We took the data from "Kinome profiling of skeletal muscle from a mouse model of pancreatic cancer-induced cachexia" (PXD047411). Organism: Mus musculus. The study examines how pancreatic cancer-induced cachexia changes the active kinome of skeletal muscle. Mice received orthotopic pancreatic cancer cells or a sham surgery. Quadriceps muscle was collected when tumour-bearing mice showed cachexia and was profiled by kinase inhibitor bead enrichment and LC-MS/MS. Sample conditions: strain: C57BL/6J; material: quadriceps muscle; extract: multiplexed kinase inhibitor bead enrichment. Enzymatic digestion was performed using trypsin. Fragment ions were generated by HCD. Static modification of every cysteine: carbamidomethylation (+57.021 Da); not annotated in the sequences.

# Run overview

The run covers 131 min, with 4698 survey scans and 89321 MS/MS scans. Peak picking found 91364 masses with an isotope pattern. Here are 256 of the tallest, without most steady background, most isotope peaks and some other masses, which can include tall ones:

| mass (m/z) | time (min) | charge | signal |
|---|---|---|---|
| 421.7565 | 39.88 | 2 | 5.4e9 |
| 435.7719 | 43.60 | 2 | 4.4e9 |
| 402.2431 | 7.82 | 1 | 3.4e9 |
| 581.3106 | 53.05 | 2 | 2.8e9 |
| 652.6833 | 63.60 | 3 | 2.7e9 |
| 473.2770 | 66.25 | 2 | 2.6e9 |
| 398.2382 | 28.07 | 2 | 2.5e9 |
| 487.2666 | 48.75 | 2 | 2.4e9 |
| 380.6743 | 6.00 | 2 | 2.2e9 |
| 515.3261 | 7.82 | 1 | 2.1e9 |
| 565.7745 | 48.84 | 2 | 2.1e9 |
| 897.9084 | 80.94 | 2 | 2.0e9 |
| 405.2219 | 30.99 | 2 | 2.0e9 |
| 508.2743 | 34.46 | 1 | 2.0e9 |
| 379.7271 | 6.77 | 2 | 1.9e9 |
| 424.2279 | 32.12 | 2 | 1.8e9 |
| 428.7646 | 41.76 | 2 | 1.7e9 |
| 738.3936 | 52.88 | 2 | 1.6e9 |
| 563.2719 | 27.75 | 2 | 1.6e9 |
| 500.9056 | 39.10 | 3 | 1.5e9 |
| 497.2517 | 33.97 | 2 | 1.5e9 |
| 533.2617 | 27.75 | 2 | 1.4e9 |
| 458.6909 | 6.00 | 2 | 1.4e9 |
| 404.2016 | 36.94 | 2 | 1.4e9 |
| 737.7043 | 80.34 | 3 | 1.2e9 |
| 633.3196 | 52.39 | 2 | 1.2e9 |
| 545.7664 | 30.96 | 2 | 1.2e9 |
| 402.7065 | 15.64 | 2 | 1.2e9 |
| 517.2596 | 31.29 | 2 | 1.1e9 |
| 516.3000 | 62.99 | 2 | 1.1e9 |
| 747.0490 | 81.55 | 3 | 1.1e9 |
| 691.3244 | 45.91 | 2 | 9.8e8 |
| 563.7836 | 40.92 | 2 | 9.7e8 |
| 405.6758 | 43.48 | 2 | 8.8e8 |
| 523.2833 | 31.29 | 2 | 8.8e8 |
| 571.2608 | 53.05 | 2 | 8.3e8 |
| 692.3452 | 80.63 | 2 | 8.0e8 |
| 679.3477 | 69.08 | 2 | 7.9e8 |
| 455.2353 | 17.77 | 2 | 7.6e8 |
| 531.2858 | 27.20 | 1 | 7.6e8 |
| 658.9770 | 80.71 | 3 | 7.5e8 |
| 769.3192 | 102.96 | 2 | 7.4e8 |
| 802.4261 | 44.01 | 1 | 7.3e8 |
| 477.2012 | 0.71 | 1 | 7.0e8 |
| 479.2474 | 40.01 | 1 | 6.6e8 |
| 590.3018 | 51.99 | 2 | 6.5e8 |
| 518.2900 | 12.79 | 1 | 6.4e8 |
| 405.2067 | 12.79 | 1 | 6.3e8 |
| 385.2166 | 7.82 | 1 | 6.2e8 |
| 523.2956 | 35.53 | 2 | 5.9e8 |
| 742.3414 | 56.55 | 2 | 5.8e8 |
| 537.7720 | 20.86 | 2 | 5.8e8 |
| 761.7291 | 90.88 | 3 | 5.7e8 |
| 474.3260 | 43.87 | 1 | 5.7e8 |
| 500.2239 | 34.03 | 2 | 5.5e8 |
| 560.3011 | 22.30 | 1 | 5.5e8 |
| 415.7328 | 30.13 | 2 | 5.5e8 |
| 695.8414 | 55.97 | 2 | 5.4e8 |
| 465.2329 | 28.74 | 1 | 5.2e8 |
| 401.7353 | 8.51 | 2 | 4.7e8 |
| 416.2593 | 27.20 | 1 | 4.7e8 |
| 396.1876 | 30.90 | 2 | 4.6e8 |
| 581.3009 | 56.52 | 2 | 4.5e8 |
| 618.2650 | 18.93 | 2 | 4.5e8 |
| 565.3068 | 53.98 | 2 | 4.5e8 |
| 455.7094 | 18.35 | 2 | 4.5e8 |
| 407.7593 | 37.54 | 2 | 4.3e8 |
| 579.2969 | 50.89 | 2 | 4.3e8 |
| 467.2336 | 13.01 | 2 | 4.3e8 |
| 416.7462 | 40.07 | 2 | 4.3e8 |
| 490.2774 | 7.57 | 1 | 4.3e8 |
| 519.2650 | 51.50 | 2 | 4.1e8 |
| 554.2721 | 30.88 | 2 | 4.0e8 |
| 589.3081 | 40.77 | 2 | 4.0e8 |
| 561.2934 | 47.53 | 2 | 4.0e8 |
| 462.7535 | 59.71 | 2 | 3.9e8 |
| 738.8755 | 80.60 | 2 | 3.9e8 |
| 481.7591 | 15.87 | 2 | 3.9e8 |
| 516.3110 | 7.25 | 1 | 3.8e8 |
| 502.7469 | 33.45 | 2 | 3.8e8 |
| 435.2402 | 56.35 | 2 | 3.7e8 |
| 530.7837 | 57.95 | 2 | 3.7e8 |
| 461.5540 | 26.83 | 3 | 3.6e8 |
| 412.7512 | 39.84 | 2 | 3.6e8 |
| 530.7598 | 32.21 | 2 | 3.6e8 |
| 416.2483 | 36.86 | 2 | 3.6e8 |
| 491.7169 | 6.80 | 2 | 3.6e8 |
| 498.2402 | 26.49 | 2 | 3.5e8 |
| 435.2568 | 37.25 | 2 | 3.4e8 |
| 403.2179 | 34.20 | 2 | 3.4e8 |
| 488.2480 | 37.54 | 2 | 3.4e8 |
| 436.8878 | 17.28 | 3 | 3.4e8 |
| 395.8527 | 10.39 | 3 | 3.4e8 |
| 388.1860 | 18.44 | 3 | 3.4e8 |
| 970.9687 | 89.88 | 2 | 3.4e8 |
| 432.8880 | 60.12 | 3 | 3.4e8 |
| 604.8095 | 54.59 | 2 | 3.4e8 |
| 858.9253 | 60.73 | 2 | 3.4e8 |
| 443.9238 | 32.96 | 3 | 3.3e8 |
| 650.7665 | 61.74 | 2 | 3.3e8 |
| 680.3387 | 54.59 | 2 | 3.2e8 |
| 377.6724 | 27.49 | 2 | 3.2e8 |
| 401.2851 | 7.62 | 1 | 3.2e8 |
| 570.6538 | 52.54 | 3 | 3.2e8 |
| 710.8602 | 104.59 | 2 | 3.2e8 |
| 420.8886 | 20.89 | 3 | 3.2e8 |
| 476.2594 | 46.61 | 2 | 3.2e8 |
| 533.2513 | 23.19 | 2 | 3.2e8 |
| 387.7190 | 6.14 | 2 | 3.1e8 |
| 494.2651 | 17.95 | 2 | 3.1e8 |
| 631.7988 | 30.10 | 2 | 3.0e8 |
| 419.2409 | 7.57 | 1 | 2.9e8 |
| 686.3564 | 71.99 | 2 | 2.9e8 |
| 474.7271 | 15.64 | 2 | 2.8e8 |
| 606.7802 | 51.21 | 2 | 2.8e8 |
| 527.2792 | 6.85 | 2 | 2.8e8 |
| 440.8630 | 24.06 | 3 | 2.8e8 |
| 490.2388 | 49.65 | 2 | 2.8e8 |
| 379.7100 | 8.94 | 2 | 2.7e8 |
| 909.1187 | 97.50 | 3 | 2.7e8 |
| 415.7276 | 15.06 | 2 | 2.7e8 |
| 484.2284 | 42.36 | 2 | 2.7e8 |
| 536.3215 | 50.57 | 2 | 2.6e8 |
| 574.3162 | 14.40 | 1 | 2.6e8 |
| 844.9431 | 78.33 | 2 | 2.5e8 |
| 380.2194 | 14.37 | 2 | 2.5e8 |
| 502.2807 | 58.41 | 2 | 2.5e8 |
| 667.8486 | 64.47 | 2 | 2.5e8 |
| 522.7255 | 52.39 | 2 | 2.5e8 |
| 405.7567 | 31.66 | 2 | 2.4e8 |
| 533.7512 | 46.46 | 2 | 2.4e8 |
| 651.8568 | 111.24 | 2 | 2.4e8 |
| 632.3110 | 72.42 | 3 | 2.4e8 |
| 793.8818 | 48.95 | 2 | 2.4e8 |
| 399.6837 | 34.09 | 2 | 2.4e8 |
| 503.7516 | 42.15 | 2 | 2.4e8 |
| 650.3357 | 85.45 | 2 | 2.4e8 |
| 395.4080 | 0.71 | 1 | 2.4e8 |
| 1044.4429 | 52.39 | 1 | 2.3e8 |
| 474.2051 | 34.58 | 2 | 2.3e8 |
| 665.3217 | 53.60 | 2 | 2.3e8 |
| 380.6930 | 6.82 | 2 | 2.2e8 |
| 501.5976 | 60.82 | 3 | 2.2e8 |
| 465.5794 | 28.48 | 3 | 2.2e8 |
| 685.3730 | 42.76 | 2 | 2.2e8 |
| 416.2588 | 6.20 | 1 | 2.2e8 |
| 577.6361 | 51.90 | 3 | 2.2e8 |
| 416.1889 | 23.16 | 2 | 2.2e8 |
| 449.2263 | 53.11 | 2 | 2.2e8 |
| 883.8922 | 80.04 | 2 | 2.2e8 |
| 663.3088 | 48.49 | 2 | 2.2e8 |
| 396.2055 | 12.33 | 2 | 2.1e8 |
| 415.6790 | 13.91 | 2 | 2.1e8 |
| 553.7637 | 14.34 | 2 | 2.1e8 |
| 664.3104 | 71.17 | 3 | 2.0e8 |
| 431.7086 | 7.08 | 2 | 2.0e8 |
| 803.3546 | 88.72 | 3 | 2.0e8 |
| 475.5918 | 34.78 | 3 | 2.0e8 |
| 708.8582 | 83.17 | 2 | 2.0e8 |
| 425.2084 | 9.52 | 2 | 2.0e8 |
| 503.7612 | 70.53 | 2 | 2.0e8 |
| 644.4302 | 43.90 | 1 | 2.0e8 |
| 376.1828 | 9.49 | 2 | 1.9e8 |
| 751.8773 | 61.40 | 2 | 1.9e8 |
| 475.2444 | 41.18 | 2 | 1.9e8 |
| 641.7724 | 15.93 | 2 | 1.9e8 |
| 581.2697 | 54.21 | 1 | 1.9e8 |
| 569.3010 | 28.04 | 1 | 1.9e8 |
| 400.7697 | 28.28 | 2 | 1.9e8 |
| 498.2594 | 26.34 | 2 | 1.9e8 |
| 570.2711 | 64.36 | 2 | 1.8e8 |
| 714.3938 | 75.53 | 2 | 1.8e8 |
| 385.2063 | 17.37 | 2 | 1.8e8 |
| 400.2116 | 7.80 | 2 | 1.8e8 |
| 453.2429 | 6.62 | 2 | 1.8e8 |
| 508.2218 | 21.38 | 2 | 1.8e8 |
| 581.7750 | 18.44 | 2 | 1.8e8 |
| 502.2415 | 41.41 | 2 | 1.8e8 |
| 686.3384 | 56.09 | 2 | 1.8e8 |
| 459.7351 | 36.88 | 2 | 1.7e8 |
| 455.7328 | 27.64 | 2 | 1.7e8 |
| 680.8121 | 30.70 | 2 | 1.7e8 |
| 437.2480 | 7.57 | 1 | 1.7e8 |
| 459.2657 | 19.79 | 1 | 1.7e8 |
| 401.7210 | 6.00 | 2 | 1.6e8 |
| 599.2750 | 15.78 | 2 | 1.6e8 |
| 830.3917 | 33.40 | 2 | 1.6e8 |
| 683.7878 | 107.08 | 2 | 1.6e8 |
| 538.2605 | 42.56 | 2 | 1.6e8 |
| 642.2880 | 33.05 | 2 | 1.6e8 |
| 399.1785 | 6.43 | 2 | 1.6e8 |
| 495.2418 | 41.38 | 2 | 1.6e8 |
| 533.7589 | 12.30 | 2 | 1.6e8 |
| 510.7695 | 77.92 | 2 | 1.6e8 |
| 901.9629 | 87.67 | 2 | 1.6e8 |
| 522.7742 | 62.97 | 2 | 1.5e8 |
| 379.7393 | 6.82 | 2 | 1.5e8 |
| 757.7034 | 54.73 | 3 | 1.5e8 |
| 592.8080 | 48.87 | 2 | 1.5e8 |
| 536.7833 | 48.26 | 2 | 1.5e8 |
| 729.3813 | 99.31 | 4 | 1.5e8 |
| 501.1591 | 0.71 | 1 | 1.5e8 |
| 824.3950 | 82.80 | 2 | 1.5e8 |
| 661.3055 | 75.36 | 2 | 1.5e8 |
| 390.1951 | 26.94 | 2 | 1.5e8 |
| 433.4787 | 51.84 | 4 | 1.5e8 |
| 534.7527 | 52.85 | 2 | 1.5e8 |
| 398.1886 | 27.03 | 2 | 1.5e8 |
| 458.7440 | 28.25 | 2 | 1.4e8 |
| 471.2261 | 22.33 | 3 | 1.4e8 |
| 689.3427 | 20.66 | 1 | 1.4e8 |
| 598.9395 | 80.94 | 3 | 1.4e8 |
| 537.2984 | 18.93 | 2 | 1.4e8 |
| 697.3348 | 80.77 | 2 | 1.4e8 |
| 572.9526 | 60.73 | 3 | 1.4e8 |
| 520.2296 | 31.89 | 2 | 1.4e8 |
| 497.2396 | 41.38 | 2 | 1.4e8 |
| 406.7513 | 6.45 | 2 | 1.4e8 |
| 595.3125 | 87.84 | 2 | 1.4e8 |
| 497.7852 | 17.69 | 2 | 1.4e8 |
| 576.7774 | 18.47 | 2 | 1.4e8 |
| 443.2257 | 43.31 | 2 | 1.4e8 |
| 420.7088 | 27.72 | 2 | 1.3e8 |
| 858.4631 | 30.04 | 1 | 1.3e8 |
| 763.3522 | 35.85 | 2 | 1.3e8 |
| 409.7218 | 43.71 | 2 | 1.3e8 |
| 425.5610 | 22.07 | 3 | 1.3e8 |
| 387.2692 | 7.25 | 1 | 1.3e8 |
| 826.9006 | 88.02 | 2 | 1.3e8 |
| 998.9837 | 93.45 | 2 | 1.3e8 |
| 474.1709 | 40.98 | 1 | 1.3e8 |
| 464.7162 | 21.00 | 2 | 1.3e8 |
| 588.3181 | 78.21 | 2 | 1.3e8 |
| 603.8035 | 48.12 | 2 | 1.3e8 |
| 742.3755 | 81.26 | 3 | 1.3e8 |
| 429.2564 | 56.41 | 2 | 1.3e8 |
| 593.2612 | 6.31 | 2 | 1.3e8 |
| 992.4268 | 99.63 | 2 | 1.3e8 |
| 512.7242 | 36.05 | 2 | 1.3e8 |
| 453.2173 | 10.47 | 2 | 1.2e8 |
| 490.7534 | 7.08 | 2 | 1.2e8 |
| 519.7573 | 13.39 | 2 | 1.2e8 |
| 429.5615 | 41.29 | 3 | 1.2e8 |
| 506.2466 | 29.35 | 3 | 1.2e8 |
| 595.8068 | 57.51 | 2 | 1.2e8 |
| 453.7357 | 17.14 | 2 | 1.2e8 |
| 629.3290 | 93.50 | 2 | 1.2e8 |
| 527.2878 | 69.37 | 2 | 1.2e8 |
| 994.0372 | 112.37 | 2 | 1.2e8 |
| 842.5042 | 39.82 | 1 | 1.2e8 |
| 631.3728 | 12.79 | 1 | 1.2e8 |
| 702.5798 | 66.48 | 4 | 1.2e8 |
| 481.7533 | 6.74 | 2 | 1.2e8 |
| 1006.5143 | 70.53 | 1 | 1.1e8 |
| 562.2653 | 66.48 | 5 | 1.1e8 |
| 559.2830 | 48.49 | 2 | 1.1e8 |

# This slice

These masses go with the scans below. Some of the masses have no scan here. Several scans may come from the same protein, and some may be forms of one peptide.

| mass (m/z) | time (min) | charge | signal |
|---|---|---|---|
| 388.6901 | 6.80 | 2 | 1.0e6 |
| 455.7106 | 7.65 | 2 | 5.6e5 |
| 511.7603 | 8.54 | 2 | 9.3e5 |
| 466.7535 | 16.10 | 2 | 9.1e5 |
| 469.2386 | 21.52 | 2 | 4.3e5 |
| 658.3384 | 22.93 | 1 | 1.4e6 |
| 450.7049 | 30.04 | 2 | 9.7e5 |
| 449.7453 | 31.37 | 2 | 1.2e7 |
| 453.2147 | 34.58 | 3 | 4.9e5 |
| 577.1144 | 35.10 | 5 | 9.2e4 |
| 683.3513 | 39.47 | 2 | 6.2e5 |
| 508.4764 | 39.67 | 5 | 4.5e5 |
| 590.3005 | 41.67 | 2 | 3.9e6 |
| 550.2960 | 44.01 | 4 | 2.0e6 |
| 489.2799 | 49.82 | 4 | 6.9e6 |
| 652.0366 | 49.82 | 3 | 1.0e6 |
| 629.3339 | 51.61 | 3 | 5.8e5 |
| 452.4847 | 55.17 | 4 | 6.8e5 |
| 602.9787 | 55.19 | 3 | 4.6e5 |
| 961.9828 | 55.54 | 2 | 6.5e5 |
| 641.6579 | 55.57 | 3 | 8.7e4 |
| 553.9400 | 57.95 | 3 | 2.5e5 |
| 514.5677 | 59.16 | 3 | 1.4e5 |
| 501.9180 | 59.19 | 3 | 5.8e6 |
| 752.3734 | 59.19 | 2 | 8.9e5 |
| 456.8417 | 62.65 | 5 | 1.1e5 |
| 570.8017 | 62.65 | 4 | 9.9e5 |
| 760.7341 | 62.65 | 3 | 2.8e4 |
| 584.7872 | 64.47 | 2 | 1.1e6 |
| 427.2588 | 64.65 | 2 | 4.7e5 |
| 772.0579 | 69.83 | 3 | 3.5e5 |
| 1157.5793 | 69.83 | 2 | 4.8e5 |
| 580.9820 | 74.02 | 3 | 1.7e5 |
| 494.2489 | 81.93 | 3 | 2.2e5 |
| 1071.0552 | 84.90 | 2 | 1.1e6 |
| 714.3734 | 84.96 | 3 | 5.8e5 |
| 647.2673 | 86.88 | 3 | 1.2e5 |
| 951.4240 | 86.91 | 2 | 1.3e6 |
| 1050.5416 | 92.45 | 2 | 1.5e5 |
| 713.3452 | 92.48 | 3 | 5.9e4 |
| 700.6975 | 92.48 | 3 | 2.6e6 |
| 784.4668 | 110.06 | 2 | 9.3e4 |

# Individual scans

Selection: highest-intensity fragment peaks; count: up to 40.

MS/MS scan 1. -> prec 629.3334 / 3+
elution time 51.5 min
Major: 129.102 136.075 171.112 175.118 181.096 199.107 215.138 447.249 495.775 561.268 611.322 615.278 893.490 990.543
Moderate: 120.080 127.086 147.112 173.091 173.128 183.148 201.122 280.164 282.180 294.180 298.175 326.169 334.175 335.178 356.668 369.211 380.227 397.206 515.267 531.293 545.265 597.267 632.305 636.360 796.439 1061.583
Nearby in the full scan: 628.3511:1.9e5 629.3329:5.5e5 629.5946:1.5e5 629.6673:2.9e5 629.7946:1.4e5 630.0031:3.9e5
Sequences that fit:
  PTVAMDPIAPPGKPQNPR - very high
Fragment assignments: y9++ at 495.775 | y9 at 990.543 | y8 at 893.490 | y5 at 611.322 | b6 at 615.278 | a2 at 171.112 | y8++ at 447.249 | b2-H2O at 181.096 | b2 at 199.107 | y1 at 175.118 | internal-DPI at 326.169 | y12++ at 636.360 | internal-DPIA at 397.206 | y10 at 1061.583 | internal-PPGK at 380.227 | b3-H2O at 280.164 | y10++ at 531.293 | b4 at 369.211 | b3 at 298.175 | internal-TV-CO at 173.128 | internal-TV at 201.122 | internal-PIA at 282.180 | y7 at 796.439 | b6-H2O at 597.267

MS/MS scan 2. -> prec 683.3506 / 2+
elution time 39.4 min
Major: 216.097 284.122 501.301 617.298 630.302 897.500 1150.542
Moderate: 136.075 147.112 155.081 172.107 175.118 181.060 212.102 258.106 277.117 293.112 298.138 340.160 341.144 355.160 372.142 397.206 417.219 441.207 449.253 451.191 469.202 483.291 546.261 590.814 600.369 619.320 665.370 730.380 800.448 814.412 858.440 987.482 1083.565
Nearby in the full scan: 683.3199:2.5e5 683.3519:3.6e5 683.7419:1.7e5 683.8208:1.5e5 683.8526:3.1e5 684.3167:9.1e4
Sequences that fit:
  AGGPGEPAEVPGTVK - very high
Fragment assignments: y9 at 897.500 | y5 at 501.301 | internal-PGE at 284.122 | b6 at 469.202 | internal-GP at 155.081 | internal-GPGE at 341.144 | b6-H2O at 451.191 | y6 at 600.369 | internal-GGP at 212.102 | a6 at 441.207 | internal-PAEV at 397.206 | internal-EPA at 298.138 | y12++ at 590.814 | y9++ at 449.253 | y11 at 1083.565 | y5-H2O at 483.291 | internal-GEPA at 355.160 | y1 at 147.112 | y8 at 800.448 | y13++ at 619.320 | b5 at 340.160

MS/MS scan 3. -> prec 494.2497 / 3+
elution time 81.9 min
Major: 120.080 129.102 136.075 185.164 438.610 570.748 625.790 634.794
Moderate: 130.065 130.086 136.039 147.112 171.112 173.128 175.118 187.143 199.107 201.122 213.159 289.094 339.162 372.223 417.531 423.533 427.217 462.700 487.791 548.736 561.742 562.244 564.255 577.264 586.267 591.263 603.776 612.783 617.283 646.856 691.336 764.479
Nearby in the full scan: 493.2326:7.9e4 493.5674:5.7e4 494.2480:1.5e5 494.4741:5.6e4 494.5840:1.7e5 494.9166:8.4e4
Sequences that fit:
  VLPTIDLSTMPQK plus a calcium ion in place of two protons (+37.947 Da), site not determined - low
Fragment assignments: a2 at 185.164 | y11++ at 634.794 | y11-H2O++ at 625.790 | y1-H2O at 129.102 | y10++ at 586.267 | b2 at 213.159 | y11+++ at 423.533 | internal-PT-CO at 171.112 | y1-NH3 at 130.086 | internal-PT at 199.107 | y1 at 147.112 | y3 at 372.223 | y6 at 691.336 | internal-LS-CO at 173.128 | internal-LS at 201.122 | y10-H2O++ at 577.264

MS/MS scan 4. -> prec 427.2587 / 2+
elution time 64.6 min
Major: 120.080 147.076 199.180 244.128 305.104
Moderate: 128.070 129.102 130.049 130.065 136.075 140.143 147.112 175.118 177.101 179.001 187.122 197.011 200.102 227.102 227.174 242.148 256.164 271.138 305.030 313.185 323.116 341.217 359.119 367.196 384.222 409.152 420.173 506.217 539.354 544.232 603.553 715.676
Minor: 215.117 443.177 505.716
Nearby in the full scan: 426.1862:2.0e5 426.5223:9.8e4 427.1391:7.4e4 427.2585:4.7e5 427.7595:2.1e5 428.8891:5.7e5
Sequences that fit:
  LLLQAAPQ - high
Fragment assignments: y2 at 244.128 | a2 at 199.180 | y1 at 147.076 | b2 at 227.174 | internal-LQA at 313.185 | y2-NH3 at 227.102 | internal-LQAA at 384.222 | y1-NH3 at 130.049 | internal-QAA at 271.138 | b5 at 539.354

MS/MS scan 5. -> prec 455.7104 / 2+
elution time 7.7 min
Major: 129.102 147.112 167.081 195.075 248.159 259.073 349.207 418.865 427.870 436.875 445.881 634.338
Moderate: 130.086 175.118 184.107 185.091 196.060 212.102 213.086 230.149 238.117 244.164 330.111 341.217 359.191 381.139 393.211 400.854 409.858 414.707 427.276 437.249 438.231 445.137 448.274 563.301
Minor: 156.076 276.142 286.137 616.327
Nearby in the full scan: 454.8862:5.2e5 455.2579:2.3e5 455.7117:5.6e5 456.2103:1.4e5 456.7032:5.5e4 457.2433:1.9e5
Sequences that fit:
  EM(ox)ADVTTK - very high
Fragment assignments: y6 at 634.338 | b2-H2O at 259.073 | y3 at 349.207 | y1 at 147.112 | y1-H2O at 129.102 | y2 at 248.159 | y5 at 563.301 | y4 at 448.274 | y1-NH3 at 130.086 | b4-H2O at 445.137 | b3-H2O at 330.111 | b2-CH4SO at 213.086 | y2-H2O at 230.149 | y6-H2O at 616.327 | internal-ADV at 286.137

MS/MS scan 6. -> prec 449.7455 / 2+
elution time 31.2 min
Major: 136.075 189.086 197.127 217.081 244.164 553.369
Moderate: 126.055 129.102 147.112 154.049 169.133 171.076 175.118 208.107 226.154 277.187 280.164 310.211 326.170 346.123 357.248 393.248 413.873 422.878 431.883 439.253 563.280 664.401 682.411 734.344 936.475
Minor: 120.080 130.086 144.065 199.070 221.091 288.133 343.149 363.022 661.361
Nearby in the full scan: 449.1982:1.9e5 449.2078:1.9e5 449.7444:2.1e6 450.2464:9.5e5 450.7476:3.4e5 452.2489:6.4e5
Sequences that fit:
  SEEPVIPK - very high
Fragment assignments: y2 at 244.164 | a2 at 189.086 | b2 at 217.081 | y5 at 553.369 | internal-PV at 197.127 | y1-H2O at 129.102 | y6 at 682.411 | y1 at 147.112 | y3 at 357.248 | y6-H2O at 664.401 | internal-PVI at 310.211 | y2-H2O at 226.154 | y5++ at 277.187 | internal-PV-CO at 169.133 | internal-EPVI at 439.253 | internal-EPV at 326.170 | b3 at 346.123 | y1-NH3 at 130.086 | b2-H2O at 199.070

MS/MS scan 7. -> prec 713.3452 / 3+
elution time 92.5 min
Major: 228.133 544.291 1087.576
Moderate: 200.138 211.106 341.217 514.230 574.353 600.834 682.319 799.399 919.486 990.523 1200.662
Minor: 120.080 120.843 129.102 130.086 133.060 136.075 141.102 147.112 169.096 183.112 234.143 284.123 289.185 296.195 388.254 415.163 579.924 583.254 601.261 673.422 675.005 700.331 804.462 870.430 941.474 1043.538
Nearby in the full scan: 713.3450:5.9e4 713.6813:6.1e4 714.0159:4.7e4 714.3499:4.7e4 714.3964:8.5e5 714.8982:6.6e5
Sequences that fit:
  DPFDKPSQPGELEILSISK + a calcium ion in place of two protons (+37.947 Da) (site open) - low
Fragment assignments: b6-H2O at 682.319 | y1 at 147.112 | y1-H2O at 129.102 | b6 at 700.331 | y1-NH3 at 130.086 | imm(F) at 120.080 | y18+++ at 675.005 | y2 at 234.143

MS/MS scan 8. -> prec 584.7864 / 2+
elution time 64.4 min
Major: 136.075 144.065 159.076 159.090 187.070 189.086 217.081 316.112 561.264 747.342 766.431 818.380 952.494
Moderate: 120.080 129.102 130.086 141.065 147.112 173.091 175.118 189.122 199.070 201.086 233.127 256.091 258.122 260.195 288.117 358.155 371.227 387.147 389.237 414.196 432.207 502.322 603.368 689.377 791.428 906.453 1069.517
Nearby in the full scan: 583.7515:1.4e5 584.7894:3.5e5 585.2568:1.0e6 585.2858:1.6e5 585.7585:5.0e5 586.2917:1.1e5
Sequences that fit:
  DTGEYTLELK - very high
Fragment assignments: a2 at 189.086 | y8 at 952.494 | y6 at 766.431 | imm(Y) at 136.075 | b2 at 217.081 | b3-H2O at 256.091 | y1 at 147.112 | b2-H2O at 199.070 | y2 at 260.195 | y5 at 603.368 | y1-H2O at 129.102 | y1-NH3 at 130.086 | y4 at 502.322 | y3-H2O at 371.227 | internal-TGE at 288.117 | y3 at 389.237

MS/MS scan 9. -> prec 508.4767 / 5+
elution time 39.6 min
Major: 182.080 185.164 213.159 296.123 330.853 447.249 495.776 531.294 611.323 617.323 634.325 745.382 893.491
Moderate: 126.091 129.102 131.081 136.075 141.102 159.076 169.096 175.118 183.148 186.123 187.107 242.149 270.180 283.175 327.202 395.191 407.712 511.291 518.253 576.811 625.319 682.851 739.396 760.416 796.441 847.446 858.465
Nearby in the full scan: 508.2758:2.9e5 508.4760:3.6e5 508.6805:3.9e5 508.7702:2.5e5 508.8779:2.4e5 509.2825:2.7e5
Compared with scan 1, this peptide measures about 652.37 Da heavier. The peaks in common include that scan's y1, y5, y7, y8, y8++, y9++ and y10++.
Sequences that fit:
  PSRPSKPTVAMDPIAPPGKPQNPR - high
Fragment assignments: y9++ at 495.776 | b12++ at 634.325 | y8++ at 447.249 | y5 at 611.323 | y8 at 893.491 | y9+++ at 330.853 | y10++ at 531.294 | internal-AP-CO at 141.102 | b13++ at 682.851 | b11++ at 576.811 | internal-AP at 169.096 | b10++ at 511.291 | y1 at 175.118 | b12-H2O++ at 625.319 | internal-PGK at 283.175 | y7 at 796.441 | internal-KPT at 327.202 | internal-GK at 186.123 | b14++ at 739.396

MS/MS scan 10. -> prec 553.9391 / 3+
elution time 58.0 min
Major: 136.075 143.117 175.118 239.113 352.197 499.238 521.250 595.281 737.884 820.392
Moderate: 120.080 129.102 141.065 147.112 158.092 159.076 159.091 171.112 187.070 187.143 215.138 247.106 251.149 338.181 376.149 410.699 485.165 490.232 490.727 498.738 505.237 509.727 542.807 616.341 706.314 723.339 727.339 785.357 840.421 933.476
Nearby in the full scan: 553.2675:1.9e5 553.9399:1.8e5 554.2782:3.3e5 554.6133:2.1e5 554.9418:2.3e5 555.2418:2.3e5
Sequences that fit:
  EYTLT(-h2o)HLPQGAEYR - low
  EYT(-h2o)LTHLPQGAEYR - very low
  E(-h2o)YTLTHLPQGAEYR - very low
Positional isomers that this scan does not fully resolve.
Fragment assignments under the best match: y7 at 820.392 | y5 at 595.281 | imm(Y) at 136.075 | y1 at 175.118 | y2 at 338.181 | y1-NH3 at 158.092 | y7++ at 410.699 | b7 at 840.421 | y8 at 933.476 | y6-NH3 at 706.314 | b3-H2O at 376.149 | b6 at 727.339 | y6 at 723.339

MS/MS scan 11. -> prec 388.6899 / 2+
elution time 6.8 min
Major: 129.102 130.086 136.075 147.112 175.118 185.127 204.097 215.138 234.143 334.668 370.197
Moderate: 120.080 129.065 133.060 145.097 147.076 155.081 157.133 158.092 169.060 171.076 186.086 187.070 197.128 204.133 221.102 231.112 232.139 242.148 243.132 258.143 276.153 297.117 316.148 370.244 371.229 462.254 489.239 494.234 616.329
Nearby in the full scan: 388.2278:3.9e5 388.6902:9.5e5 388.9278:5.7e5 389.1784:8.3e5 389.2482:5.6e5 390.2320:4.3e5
Sequences that fit:
  EGQDISK - moderate
Fragment assignments: y1-H2O at 129.102 | y1 at 147.112 | y2 at 234.143 | y1-NH3 at 130.086 | b2-H2O at 169.060 | b3-H2O at 297.117 | b2 at 187.070 | y4 at 462.254 | internal-DIS at 316.148

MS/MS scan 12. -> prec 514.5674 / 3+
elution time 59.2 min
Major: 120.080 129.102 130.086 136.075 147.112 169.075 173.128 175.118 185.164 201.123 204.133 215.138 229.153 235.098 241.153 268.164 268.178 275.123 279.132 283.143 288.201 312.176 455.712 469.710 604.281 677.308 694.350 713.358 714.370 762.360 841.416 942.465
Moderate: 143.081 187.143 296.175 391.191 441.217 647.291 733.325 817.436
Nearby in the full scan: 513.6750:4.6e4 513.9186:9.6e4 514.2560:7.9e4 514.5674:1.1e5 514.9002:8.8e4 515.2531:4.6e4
Sequences that fit:
  STGLIEGLEYEHR plus a calcium ion in place of two protons (+37.947 Da), site not determined - high
Fragment assignments: y1 at 175.118 | imm(Y) at 136.075 | y11++ at 677.308 | y4 at 604.281 | y2 at 312.176 | y5 at 733.325 | y3 at 441.217

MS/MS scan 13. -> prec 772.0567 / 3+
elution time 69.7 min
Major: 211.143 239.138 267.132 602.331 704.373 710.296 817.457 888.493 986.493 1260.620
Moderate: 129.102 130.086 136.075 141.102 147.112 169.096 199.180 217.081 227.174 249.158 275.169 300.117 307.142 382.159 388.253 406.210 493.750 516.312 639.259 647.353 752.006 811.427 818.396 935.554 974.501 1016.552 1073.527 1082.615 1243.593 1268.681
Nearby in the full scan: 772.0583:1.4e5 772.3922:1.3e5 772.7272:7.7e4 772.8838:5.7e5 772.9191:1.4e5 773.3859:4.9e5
Sequences that fit:
  IIAQNDVGLSETSPASEPVVCK - high
Fragment assignments: y9 at 986.493 | y5 at 602.331 | a2 at 199.180 | y9++ at 493.750 | y1 at 147.112 | y2 at 307.142 | b2 at 227.174 | y1-H2O at 129.102 | y1-NH3 at 130.086 | y7 at 818.396 | b8 at 811.427 | y10 at 1073.527 | y3 at 406.210

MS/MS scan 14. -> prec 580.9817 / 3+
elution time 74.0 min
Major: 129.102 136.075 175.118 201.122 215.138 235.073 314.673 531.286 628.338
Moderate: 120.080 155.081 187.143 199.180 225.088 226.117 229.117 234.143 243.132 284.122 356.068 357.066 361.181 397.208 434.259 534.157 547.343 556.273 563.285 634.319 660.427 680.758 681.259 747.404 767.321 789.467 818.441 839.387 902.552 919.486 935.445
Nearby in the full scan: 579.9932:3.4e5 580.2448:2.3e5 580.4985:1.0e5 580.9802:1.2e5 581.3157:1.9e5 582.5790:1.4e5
Sequences that fit:
  DKPSQPGELEILSISK - high
Fragment assignments: y1-H2O at 129.102 | y6 at 660.427 | y5 at 547.343 | y4 at 434.259 | y2 at 234.143 | y7 at 789.467 | b8 at 839.387 | b5 at 556.273 | b2-H2O at 226.117 | b9-NH3 at 935.445 | y8 at 902.552

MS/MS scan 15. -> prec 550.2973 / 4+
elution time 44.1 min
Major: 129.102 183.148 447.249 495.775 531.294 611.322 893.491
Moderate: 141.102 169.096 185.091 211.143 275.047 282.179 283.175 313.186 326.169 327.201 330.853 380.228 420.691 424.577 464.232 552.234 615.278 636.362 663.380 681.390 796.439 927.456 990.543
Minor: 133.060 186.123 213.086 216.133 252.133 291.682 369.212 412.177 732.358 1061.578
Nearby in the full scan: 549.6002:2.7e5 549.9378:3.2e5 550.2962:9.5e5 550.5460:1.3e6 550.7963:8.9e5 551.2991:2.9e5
Against scan 1, the neutral mass is about 312.18 Da heavier. The peaks in common include that scan's y7, y8, y8++, y9, y9++, y10, y10++ and y12++. Shifted by that mass: scan 1's b4 to 681.390 (b7 here), b6 to 927.456 (b9 here).
Sequences that fit:
  PSKPTVAMDPIAPPGKPQNPR - high
Fragment assignments: y9++ at 495.775 | y8 at 893.491 | y8++ at 447.249 | y5 at 611.322 | internal-PI-CO at 183.148 | y10++ at 531.294 | y9 at 990.543 | internal-PI at 211.143 | internal-AP-CO at 141.102 | y12++ at 636.362 | b9 at 927.456 | internal-AP at 169.096 | b9++ at 464.232 | internal-PIA at 282.179 | internal-PPGK at 380.228 | b3 at 313.186 | internal-KPT at 327.201 | y7 at 796.439 | b7-H2O at 663.380 | b7 at 681.390 | internal-PTVAMD at 615.278 | internal-DPI at 326.169 | y12+++ at 424.577 | b2 at 185.091 | y9+++ at 330.853 | internal-PGK at 283.175 | internal-PTVA at 369.212 | internal-GK at 186.123 | internal-PPG at 252.133 | y10 at 1061.578 | internal-DP at 213.086 | internal-SK at 216.133

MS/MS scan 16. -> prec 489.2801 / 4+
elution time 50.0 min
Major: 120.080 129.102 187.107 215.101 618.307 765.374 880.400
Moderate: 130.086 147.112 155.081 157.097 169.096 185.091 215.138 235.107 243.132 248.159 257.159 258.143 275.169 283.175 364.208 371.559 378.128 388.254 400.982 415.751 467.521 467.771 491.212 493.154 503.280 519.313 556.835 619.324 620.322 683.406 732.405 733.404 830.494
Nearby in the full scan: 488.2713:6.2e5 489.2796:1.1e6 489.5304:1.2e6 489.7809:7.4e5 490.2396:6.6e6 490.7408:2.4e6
Sequences that fit:
  SPFEKPGVPGKPTITAVTK - high
Fragment assignments: y1-H2O at 129.102 | imm(F) at 120.080 | a2 at 157.097 | y8 at 830.494 | y11++ at 556.835 | y1 at 147.112 | internal-KPG at 283.175 | y18++++ at 467.521 | y14++ at 683.406 | y2 at 248.159 | y8++ at 415.751 | y18++++ iso1 at 467.771 | b2 at 185.091 | y11+++ at 371.559 | y1-NH3 at 130.086 | y5 at 519.313
Likely interfering peptide: VDFDDIQK/2 at m/z 490.24, with b2 at 215.101 | y2 at 275.169 | y3 at 388.254 | y4 at 503.280 | y5 at 618.307 | y6 at 765.374 | y7 at 880.400

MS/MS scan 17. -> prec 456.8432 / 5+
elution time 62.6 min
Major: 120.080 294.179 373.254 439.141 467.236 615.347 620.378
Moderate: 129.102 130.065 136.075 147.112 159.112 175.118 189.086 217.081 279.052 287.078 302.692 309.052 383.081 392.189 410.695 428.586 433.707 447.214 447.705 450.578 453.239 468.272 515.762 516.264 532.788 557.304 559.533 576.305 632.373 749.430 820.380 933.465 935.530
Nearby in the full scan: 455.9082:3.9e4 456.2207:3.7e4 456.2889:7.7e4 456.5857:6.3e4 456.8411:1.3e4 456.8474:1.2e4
Sequences that fit:
  DAHRPGWLPVSESVTRPTFK - high
Fragment assignments: b8++ at 467.236 | imm(F) at 120.080 | y2 at 294.179 | y10++ at 576.305 | b7++ at 410.695 | y8++ at 468.272 | y1-H2O at 129.102 | y1 at 147.112 | b8 at 933.465 | b7 at 820.380 | b9++ iso1 at 516.264 | y6 at 749.430 | precursor-H2O^5 at 453.239 | y8 at 935.530 | y9++ at 532.788 | b9++ at 515.762

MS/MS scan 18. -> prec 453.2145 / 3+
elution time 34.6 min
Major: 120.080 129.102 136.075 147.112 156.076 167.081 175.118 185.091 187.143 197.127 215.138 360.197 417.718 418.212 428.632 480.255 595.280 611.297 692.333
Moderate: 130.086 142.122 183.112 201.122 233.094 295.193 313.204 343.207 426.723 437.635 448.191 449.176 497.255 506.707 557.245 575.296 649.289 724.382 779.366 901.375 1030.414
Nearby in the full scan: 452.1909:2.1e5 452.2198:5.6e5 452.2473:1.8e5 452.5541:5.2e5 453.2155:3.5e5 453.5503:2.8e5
Sequences that fit:
  ITIENTEHYTH - very high
Fragment assignments: a2 at 187.143 | b2 at 215.138 | imm(Y) at 136.075 | y1 at 156.076 | b2-H2O at 197.127 | y8 at 1030.414 | y7 at 901.375 | y8-H2O++ at 506.707 | y4 at 557.245

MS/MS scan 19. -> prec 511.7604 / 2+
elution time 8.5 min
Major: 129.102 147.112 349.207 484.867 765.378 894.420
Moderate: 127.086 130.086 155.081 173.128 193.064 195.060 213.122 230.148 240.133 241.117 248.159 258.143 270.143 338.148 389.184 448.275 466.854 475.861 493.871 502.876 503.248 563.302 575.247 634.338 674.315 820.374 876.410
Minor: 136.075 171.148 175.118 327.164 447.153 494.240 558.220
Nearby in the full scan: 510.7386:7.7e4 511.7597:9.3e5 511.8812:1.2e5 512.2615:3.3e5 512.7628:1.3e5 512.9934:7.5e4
Compared with scan 5, this peptide measures about 112.10 Da heavier. Recurring here: that scan's y1, y2, y3, y4, y5 and y6.
Sequences that fit:
  KEMADVTTK - very high
Fragment assignments: y1-H2O at 129.102 | y8 at 894.420 | y7 at 765.378 | y1 at 147.112 | y3 at 349.207 | y2 at 248.159 | y6 at 634.338 | precursor-NH3++ at 503.248 | y4 at 448.275 | b2-H2O at 240.133 | y1-NH3 at 130.086 | b8 at 876.410 | b5 at 575.247 | b2 at 258.143 | b2-NH3 at 241.117 | b3 at 389.184 | a2 at 230.148 | b6 at 674.315 | y5 at 563.302 | b5-NH3 at 558.220 | internal-EMAD at 447.153

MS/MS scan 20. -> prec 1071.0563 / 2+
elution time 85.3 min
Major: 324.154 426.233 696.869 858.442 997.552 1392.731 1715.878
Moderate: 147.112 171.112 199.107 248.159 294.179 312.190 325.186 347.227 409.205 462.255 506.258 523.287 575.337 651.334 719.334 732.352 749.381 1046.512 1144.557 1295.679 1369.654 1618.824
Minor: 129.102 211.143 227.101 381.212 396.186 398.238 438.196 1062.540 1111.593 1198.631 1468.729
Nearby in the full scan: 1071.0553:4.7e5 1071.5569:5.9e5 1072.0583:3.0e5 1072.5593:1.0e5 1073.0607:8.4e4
Sequences that fit:
  TPLNPPEPPSNPPEVLDVTK - very high
Fragment assignments: y16++ at 858.442 | y13 at 1392.731 | b4 at 426.233 | y9 at 997.552 | y16 at 1715.878 | internal-PPE at 324.154 | y13++ at 696.869 | y15 at 1618.824 | y2 at 248.159 | b7 at 749.381 | internal-PLN at 325.186 | b3 at 312.190 | b4-NH3 at 409.205 | b2 at 199.107 | internal-PPEVLD at 651.334 | b3-H2O at 294.179 | y3 at 347.227 | a2 at 171.112 | y1 at 147.112 | y12 at 1295.679 | b5-NH3 at 506.258 | y4 at 462.255 | y5 at 575.337 | b5 at 523.287 | b11 at 1144.557 | b7-NH3 at 732.352 | internal-NPPE at 438.196 | a4 at 398.238 | precursor-NH3++ at 1062.540 | internal-PPSN at 396.186 | internal-PL at 211.143 | y10 at 1111.593 | y1-H2O at 129.102 | internal-PE at 227.101 | y11 at 1198.631

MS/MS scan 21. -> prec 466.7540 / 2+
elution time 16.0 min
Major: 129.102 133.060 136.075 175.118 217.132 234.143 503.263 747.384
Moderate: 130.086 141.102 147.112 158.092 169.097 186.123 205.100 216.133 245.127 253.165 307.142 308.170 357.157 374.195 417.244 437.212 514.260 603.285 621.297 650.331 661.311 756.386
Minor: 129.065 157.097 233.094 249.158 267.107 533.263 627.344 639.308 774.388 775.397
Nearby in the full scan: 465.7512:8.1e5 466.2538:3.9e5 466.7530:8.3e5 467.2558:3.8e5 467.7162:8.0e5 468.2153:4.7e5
Sequences that fit:
  GKPFPVCK - high
Fragment assignments: y1-H2O at 129.102 | y4 at 503.263 | y6 at 747.384 | b2 at 186.123 | y2 at 307.142 | y1 at 147.112 | y6++ at 374.195 | y5 at 650.331 | internal-PVC at 357.157 | b2-NH3 at 169.097 | y1-NH3 at 130.086

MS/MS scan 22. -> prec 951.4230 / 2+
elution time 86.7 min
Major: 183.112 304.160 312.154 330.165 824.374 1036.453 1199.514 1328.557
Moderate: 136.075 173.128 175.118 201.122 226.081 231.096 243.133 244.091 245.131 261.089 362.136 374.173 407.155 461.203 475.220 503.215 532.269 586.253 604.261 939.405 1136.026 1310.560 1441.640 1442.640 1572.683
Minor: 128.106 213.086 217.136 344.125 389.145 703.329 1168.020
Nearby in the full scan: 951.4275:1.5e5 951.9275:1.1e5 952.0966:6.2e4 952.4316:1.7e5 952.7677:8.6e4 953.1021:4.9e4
Sequences that fit:
  VTEMLEYPDYELDER - very high
Fragment assignments: y8 at 1036.453 | y9 at 1199.514 | y10 at 1328.557 | y2 at 304.160 | b3-H2O at 312.154 | y6 at 824.374 | b3 at 330.165 | b2-H2O at 183.112 | imm(Y) at 136.075 | y11 iso1 at 1442.640 | internal-TEM at 362.136 | y11 at 1441.640 | internal-TE at 231.096 | b2 at 201.122 | internal-TEML at 475.220 | internal-EML at 374.173 | y1 at 175.118 | internal-EM at 261.089 | b4 at 461.203 | y12 at 1572.683 | a2 at 173.128 | internal-LE at 243.133 | internal-ML at 245.131 | y7 at 939.405 | y4 at 532.269 | internal-EMLE at 503.215 | b6 at 703.329 | internal-PD at 213.086 | internal-TEM-H2O at 344.125 | internal-ML-CO at 217.136

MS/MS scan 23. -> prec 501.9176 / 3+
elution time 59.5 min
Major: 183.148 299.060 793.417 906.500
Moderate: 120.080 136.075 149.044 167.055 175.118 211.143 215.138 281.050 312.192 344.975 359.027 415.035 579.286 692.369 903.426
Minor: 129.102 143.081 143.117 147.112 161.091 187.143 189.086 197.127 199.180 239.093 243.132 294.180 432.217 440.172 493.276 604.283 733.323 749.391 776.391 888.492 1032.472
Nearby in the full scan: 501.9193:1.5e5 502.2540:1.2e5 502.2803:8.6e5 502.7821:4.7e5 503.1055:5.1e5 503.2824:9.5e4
Against scan 12, the neutral mass is about 37.95 Da lighter. Shared peaks include that scan's y1, y4 and y5.
Sequences that fit:
  STGLIEGLEYEHR - high
Fragment assignments: y1 at 175.118 | imm(Y) at 136.075 | y7 at 903.426 | y8 at 1032.472 | a2 at 161.091 | y5 at 733.323 | y4 at 604.283 | b2 at 189.086

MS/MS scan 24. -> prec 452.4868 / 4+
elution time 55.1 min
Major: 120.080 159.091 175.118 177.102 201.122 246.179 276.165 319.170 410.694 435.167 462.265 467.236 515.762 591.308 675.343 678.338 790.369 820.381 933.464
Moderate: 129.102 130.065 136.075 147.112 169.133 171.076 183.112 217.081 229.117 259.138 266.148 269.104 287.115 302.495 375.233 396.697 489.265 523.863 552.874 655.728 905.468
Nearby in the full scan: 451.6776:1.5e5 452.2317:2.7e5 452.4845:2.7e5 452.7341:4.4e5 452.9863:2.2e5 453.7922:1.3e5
Relative to scan 17, this peptide measures about 473.26 Da lighter. Shared peaks include scan 17's b7, b7++, b8, b8++ and b9++. Shifted by that mass: that scan's y6 to 276.165 (y2 here), y8 to 462.265 (y4 here).
Sequences that fit:
  DAHRPGWLPVSESVTR - very high
Fragment assignments: b8++ at 467.236 | y4 at 462.265 | y6 at 678.338 | b8 at 933.464 | b7++ at 410.694 | imm(W) at 159.091 | y1 at 175.118 | y2 at 276.165 | internal-VT at 201.122 | b9++ at 515.762 | b7 at 820.381 | y5 at 591.308 | y3 at 375.233 | a8 at 905.468 | internal-VT-H2O at 183.112 | y2-NH3 at 259.138 | internal-SE at 217.081

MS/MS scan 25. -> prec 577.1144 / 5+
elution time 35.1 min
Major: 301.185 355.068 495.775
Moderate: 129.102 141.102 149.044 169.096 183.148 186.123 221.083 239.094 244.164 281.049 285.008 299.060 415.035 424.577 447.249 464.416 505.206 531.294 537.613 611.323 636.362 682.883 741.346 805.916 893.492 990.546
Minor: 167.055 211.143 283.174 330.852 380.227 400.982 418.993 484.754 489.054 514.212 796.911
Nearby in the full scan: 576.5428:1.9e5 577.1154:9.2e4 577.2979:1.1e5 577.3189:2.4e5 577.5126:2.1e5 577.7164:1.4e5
Against scan 9, the neutral mass is about 343.19 Da heavier. Shared peaks include scan 9's y5, y8, y8++, y9++, y9+++ and y10++. Moved by the same mass, divided by the ion's charge: scan 9's b10++ to 682.883 (b14++ here), b12++ to 805.916 (b16++ here).
Sequences that fit:
  GTGKPSRPSKPTVAMDPIAPPGKPQNPR - low
Fragment assignments: y9++ at 495.775 | y8++ at 447.249 | y10++ at 531.294 | y8 at 893.492 | y5 at 611.323 | b16++ at 805.916 | y12++ at 636.362 | b16+++ at 537.613 | y12+++ at 424.577 | b14++ at 682.883 | y9 at 990.546 | b16-H2O++ at 796.911 | y9+++ at 330.852 | internal-PPGK at 380.227 | internal-GKP at 283.174

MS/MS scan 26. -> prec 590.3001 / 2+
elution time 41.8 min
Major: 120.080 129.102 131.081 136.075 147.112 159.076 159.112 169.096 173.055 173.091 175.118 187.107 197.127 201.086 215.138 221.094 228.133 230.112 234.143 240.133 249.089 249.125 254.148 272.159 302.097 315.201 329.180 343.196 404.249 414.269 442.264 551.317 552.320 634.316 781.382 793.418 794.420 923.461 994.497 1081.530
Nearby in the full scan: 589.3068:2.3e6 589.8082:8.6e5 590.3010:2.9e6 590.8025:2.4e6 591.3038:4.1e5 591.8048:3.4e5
Sequences that fit:
  VSAENQFGISK - very high
Fragment assignments: a2 at 159.112 | y2 at 234.143 | b2-H2O at 169.096 | b2 at 187.107 | y4 at 404.249 | b3-H2O at 240.133 | y1 at 147.112 | y1-H2O at 129.102 | y5 at 551.317 | imm(F) at 120.080 | y7 at 793.418

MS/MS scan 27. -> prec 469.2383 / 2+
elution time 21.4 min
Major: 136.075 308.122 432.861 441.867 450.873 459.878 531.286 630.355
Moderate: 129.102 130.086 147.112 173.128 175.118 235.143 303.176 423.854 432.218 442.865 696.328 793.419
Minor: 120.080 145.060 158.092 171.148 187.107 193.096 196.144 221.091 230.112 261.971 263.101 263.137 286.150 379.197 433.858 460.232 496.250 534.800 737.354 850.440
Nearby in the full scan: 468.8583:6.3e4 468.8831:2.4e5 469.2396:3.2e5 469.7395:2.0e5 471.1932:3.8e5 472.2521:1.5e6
Sequences that fit:
  SGYVVEQR - very high
Fragment assignments: imm(Y) at 136.075 | y4 at 531.286 | y5 at 630.355 | b3 at 308.122 | y2 at 303.176 | y1 at 175.118 | y3 at 432.218 | internal-YV-CO at 235.143 | y6 at 793.419 | b2 at 145.060 | internal-GY-CO at 193.096 | y2-NH3 at 286.150 | y7 at 850.440 | y1-NH3 at 158.092 | internal-YV at 263.137 | internal-GY at 221.091 | precursor-H2O++ at 460.232

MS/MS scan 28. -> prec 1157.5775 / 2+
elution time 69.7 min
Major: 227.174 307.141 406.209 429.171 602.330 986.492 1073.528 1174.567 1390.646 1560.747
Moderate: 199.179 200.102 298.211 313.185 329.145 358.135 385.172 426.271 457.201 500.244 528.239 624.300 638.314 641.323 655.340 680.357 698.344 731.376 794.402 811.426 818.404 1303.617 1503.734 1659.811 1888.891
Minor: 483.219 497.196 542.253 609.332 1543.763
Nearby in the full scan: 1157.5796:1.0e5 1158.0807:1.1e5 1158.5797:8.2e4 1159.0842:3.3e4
Same neutral mass as scan 13, at another charge and at about the same time. Recurring here: scan 13's b2, b8, y2, y3, y5, y7, y9 and y10.
Sequences that fit:
  IIAQNDVGLSETSPASEPVVCK - very high
Fragment assignments: y5 at 602.330 | y9 at 986.492 | y15 at 1560.747 | y13 at 1390.646 | y2 at 307.141 | internal-AQND at 429.171 | b2 at 227.174 | y3 at 406.209 | y11 at 1174.567 | y10 at 1073.528 | a2 at 199.179 | y7 at 818.404 | internal-AQ at 200.102 | b6 at 655.340 | y12 at 1303.617 | y14 at 1503.734 | y16 at 1659.811 | y6 at 731.376 | y18 at 1888.891 | b3 at 298.211 | internal-QND at 358.135 | b8 at 811.426 | b8-NH3 at 794.402 | internal-NDV at 329.145 | internal-IAQ at 313.185 | internal-PASE at 385.172 | b6-NH3 at 638.314 | internal-QNDV at 457.201 | b4 at 426.271

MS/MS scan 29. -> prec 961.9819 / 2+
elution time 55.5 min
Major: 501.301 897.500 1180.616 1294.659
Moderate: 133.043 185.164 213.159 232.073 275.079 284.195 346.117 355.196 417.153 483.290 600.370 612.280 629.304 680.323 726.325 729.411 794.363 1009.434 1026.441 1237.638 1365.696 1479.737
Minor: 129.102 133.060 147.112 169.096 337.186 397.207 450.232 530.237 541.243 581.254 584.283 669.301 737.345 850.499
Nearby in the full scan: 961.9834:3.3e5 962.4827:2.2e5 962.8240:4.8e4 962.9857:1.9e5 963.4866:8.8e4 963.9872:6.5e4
Against scan 2, this peptide measures about 557.26 Da heavier. Recurring here: scan 2's y1, y5, y6 and y9.
Sequences that fit:
  VLACNAGGPGEPAEVPGTVK - very high
Fragment assignments: y5 at 501.301 | y9 at 897.500 | y14 at 1294.659 | y12 at 1180.616 | y6 at 600.370 | b2 at 213.159 | y13 at 1237.638 | internal-ACN at 346.117 | a2 at 185.164 | y15 at 1365.696 | internal-CN at 275.079 | b3 at 284.195 | y5-H2O at 483.290 | b6 at 629.304 | b6-NH3 at 612.280 | internal-AC at 232.073 | y7 at 729.411 | y16 at 1479.737 | internal-ACNA at 417.153 | imm(C(cam)) at 133.043 | b8-NH3 at 726.325 | internal-VPGT at 355.196 | b11-NH3 at 1009.434 | b5-NH3 at 541.243 | y1 at 147.112 | internal-PAEV at 397.207 | internal-PGEPAE at 581.254 | y1-H2O at 129.102 | b7-NH3 at 669.301 | internal-PA at 169.096

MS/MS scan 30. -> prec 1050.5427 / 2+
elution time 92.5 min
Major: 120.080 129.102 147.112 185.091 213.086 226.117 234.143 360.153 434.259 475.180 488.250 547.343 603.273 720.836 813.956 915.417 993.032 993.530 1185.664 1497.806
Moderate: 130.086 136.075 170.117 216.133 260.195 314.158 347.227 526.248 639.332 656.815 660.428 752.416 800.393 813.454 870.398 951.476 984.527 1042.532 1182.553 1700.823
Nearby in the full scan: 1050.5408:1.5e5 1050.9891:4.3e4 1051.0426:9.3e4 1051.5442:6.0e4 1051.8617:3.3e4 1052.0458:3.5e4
Compared with scan 14, the neutral mass is about 359.15 Da heavier. Shared peaks include that scan's y2, y4, y5 and y6. Moved by the same mass: scan 14's b5 to 915.417 (b8 here).
Sequences that fit:
  DPFDKPSQPGELEILSISK - very high
Fragment assignments: y14 at 1497.806 | y18++ iso1 at 993.530 | b4 at 475.180 | y11 at 1185.664 | y1-H2O at 129.102 | imm(F) at 120.080 | b3 at 360.153 | y18++ at 993.032 | y2 at 234.143 | y4 at 434.259 | b2 at 213.086 | b5 at 603.273 | internal-PFDK at 488.250 | b8 at 915.417 | y5 at 547.343 | b13++ at 720.836 | y1 at 147.112 | internal-QP at 226.117 | a2 at 185.091 | y15++ iso1 at 813.956 | internal-PGELEI at 639.332 | y15++ at 813.454 | b10-H2O++ at 526.248 | y6 at 660.428 | y2-H2O at 216.133 | y3 at 347.227 | y1-NH3 at 130.086

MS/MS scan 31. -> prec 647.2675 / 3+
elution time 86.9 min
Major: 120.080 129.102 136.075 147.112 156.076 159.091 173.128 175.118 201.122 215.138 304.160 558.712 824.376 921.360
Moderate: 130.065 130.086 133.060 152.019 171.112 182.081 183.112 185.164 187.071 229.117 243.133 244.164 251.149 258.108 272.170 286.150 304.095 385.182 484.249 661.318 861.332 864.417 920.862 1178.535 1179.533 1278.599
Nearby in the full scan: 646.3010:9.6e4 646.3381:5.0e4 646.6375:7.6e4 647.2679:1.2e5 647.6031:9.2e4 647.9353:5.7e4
Sequences that fit:
  VTEMLEYPDYELDER with a potassium ion in place of a proton (+37.956 Da) (unlocalised) - low
Fragment assignments: y2 at 304.160 | imm(Y) at 136.075 | y1 at 175.118 | b2 at 201.122 | y14++ iso1 at 921.360 | y6 at 824.376 | a2 at 173.128 | y5 at 661.318 | b2-H2O at 183.112 | y13-H2O++ at 861.332 | y14++ at 920.862 | y2-H2O at 286.150

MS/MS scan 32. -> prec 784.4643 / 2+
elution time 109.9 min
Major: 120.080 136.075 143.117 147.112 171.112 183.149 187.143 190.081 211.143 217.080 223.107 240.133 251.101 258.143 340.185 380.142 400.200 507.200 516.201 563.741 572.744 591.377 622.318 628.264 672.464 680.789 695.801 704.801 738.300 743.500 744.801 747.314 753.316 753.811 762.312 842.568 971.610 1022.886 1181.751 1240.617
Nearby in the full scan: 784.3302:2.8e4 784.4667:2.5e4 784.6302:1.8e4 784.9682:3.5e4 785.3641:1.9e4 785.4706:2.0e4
Sequences that fit:
  GISEPLEVASIVIIK - very high
Fragment assignments: a2 at 143.117 | y11 at 1181.751 | b3-H2O at 240.133 | b2 at 171.112 | y11++ at 591.377 | y9 at 971.610 | y8 at 842.568 | b3 at 258.143 | y7 at 743.500 | internal-EPL at 340.185 | y1 at 147.112 | y6 at 672.464

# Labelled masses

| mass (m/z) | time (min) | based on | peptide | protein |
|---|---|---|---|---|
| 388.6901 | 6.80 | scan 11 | EGQDISK (uncertain) | Ttn, if the peptide is right |
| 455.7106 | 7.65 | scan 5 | EM(ox)ADVTTK | Ttn |
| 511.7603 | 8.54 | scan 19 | KEMADVTTK | Ttn |
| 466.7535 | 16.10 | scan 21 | GKPFPVCK | Ttn |
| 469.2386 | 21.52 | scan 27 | SGYVVEQR | Ttn |
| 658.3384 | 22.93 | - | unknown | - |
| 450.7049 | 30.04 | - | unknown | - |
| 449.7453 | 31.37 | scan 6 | SEEPVIPK | Ttn |
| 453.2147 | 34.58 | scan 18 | ITIENTEHYTH | Ttn |
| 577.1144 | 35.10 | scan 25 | GTGKPSRPSKPTVAMDPIAPPGKPQNPR (uncertain) | Ttn, if the peptide is right |
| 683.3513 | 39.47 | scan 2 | AGGPGEPAEVPGTVK | Ttn |
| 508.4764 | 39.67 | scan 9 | PSRPSKPTVAMDPIAPPGKPQNPR | Ttn |
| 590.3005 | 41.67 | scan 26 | VSAENQFGISK | Ttn |
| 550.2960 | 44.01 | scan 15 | PSKPTVAMDPIAPPGKPQNPR | Ttn |
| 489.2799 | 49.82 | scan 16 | SPFEKPGVPGKPTITAVTK | Ttn |
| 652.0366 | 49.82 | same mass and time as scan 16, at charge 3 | SPFEKPGVPGKPTITAVTK | Ttn |
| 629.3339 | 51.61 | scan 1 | PTVAMDPIAPPGKPQNPR | Ttn |
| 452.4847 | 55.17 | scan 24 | DAHRPGWLPVSESVTR | Ttn |
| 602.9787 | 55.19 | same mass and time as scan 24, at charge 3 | DAHRPGWLPVSESVTR | Ttn |
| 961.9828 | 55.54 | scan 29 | VLACNAGGPGEPAEVPGTVK | Ttn |
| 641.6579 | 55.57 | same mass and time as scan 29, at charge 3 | VLACNAGGPGEPAEVPGTVK | Ttn |
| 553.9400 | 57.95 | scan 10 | EYTLT(-h2o)HLPQGAEYR (site uncertain) | Ttn |
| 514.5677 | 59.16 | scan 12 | STGLIEGLEYEHR + a calcium ion in place of two protons (+37.947 Da) (site open) | Ttn |
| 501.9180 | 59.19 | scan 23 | STGLIEGLEYEHR | Ttn |
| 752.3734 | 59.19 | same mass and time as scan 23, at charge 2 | STGLIEGLEYEHR | Ttn |
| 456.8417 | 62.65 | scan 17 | DAHRPGWLPVSESVTRPTFK | Ttn |
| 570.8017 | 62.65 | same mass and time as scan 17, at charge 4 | DAHRPGWLPVSESVTRPTFK | Ttn |
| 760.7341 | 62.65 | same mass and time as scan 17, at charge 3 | DAHRPGWLPVSESVTRPTFK | Ttn |
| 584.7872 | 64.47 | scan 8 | DTGEYTLELK | Ttn |
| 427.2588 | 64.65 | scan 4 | LLLQAAPQ | Ttn |
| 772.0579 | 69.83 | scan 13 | IIAQNDVGLSETSPASEPVVCK | Ttn |
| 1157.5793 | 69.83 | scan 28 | IIAQNDVGLSETSPASEPVVCK | Ttn |
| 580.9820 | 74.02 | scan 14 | DKPSQPGELEILSISK | Ttn |
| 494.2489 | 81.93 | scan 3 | VLPTIDLSTMPQK with a calcium ion in place of two protons (+37.947 Da) (unlocalised) (only a guess) | Ttn, if the peptide is right |
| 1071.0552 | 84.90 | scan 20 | TPLNPPEPPSNPPEVLDVTK | Ttn |
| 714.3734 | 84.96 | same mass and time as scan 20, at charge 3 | TPLNPPEPPSNPPEVLDVTK | Ttn |
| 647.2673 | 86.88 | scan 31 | VTEMLEYPDYELDER + a potassium ion in place of a proton (+37.956 Da) (site open) (only a guess) | Ttn, if the peptide is right |
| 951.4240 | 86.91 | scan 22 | VTEMLEYPDYELDER | Ttn |
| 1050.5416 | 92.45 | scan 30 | DPFDKPSQPGELEILSISK | Ttn |
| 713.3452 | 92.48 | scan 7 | DPFDKPSQPGELEILSISK + a calcium ion in place of two protons (+37.947 Da) (site open) (only a guess) | Ttn, if the peptide is right |
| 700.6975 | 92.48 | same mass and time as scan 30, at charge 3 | DPFDKPSQPGELEILSISK | Ttn |
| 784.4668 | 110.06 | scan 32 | GISEPLEVASIVIIK | Ttn |

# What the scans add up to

- Scans 1, 2, 4, 5, 6, 8, 9, 10, 12, 13, 14, 15, 16, 17, 18, 19, 20, 21, 22, 23, 24, 26, 27, 28, 29, 30 and 32: 25 peptides of Titin (Ttn, A2ASS6). These scans cover residues 31594-31603, 31654-31681, 31782-31794, 31806-31829, 31880-31893, 31896-31930, 31951-31958, 32091-32101, 32105-32132, 32193-32233, 32326-32334, 32409-32416, 32464-32474 and 32594-32627 of its 35213 residues. Scans 3, 7, 11, 25 and 31 may belong here too.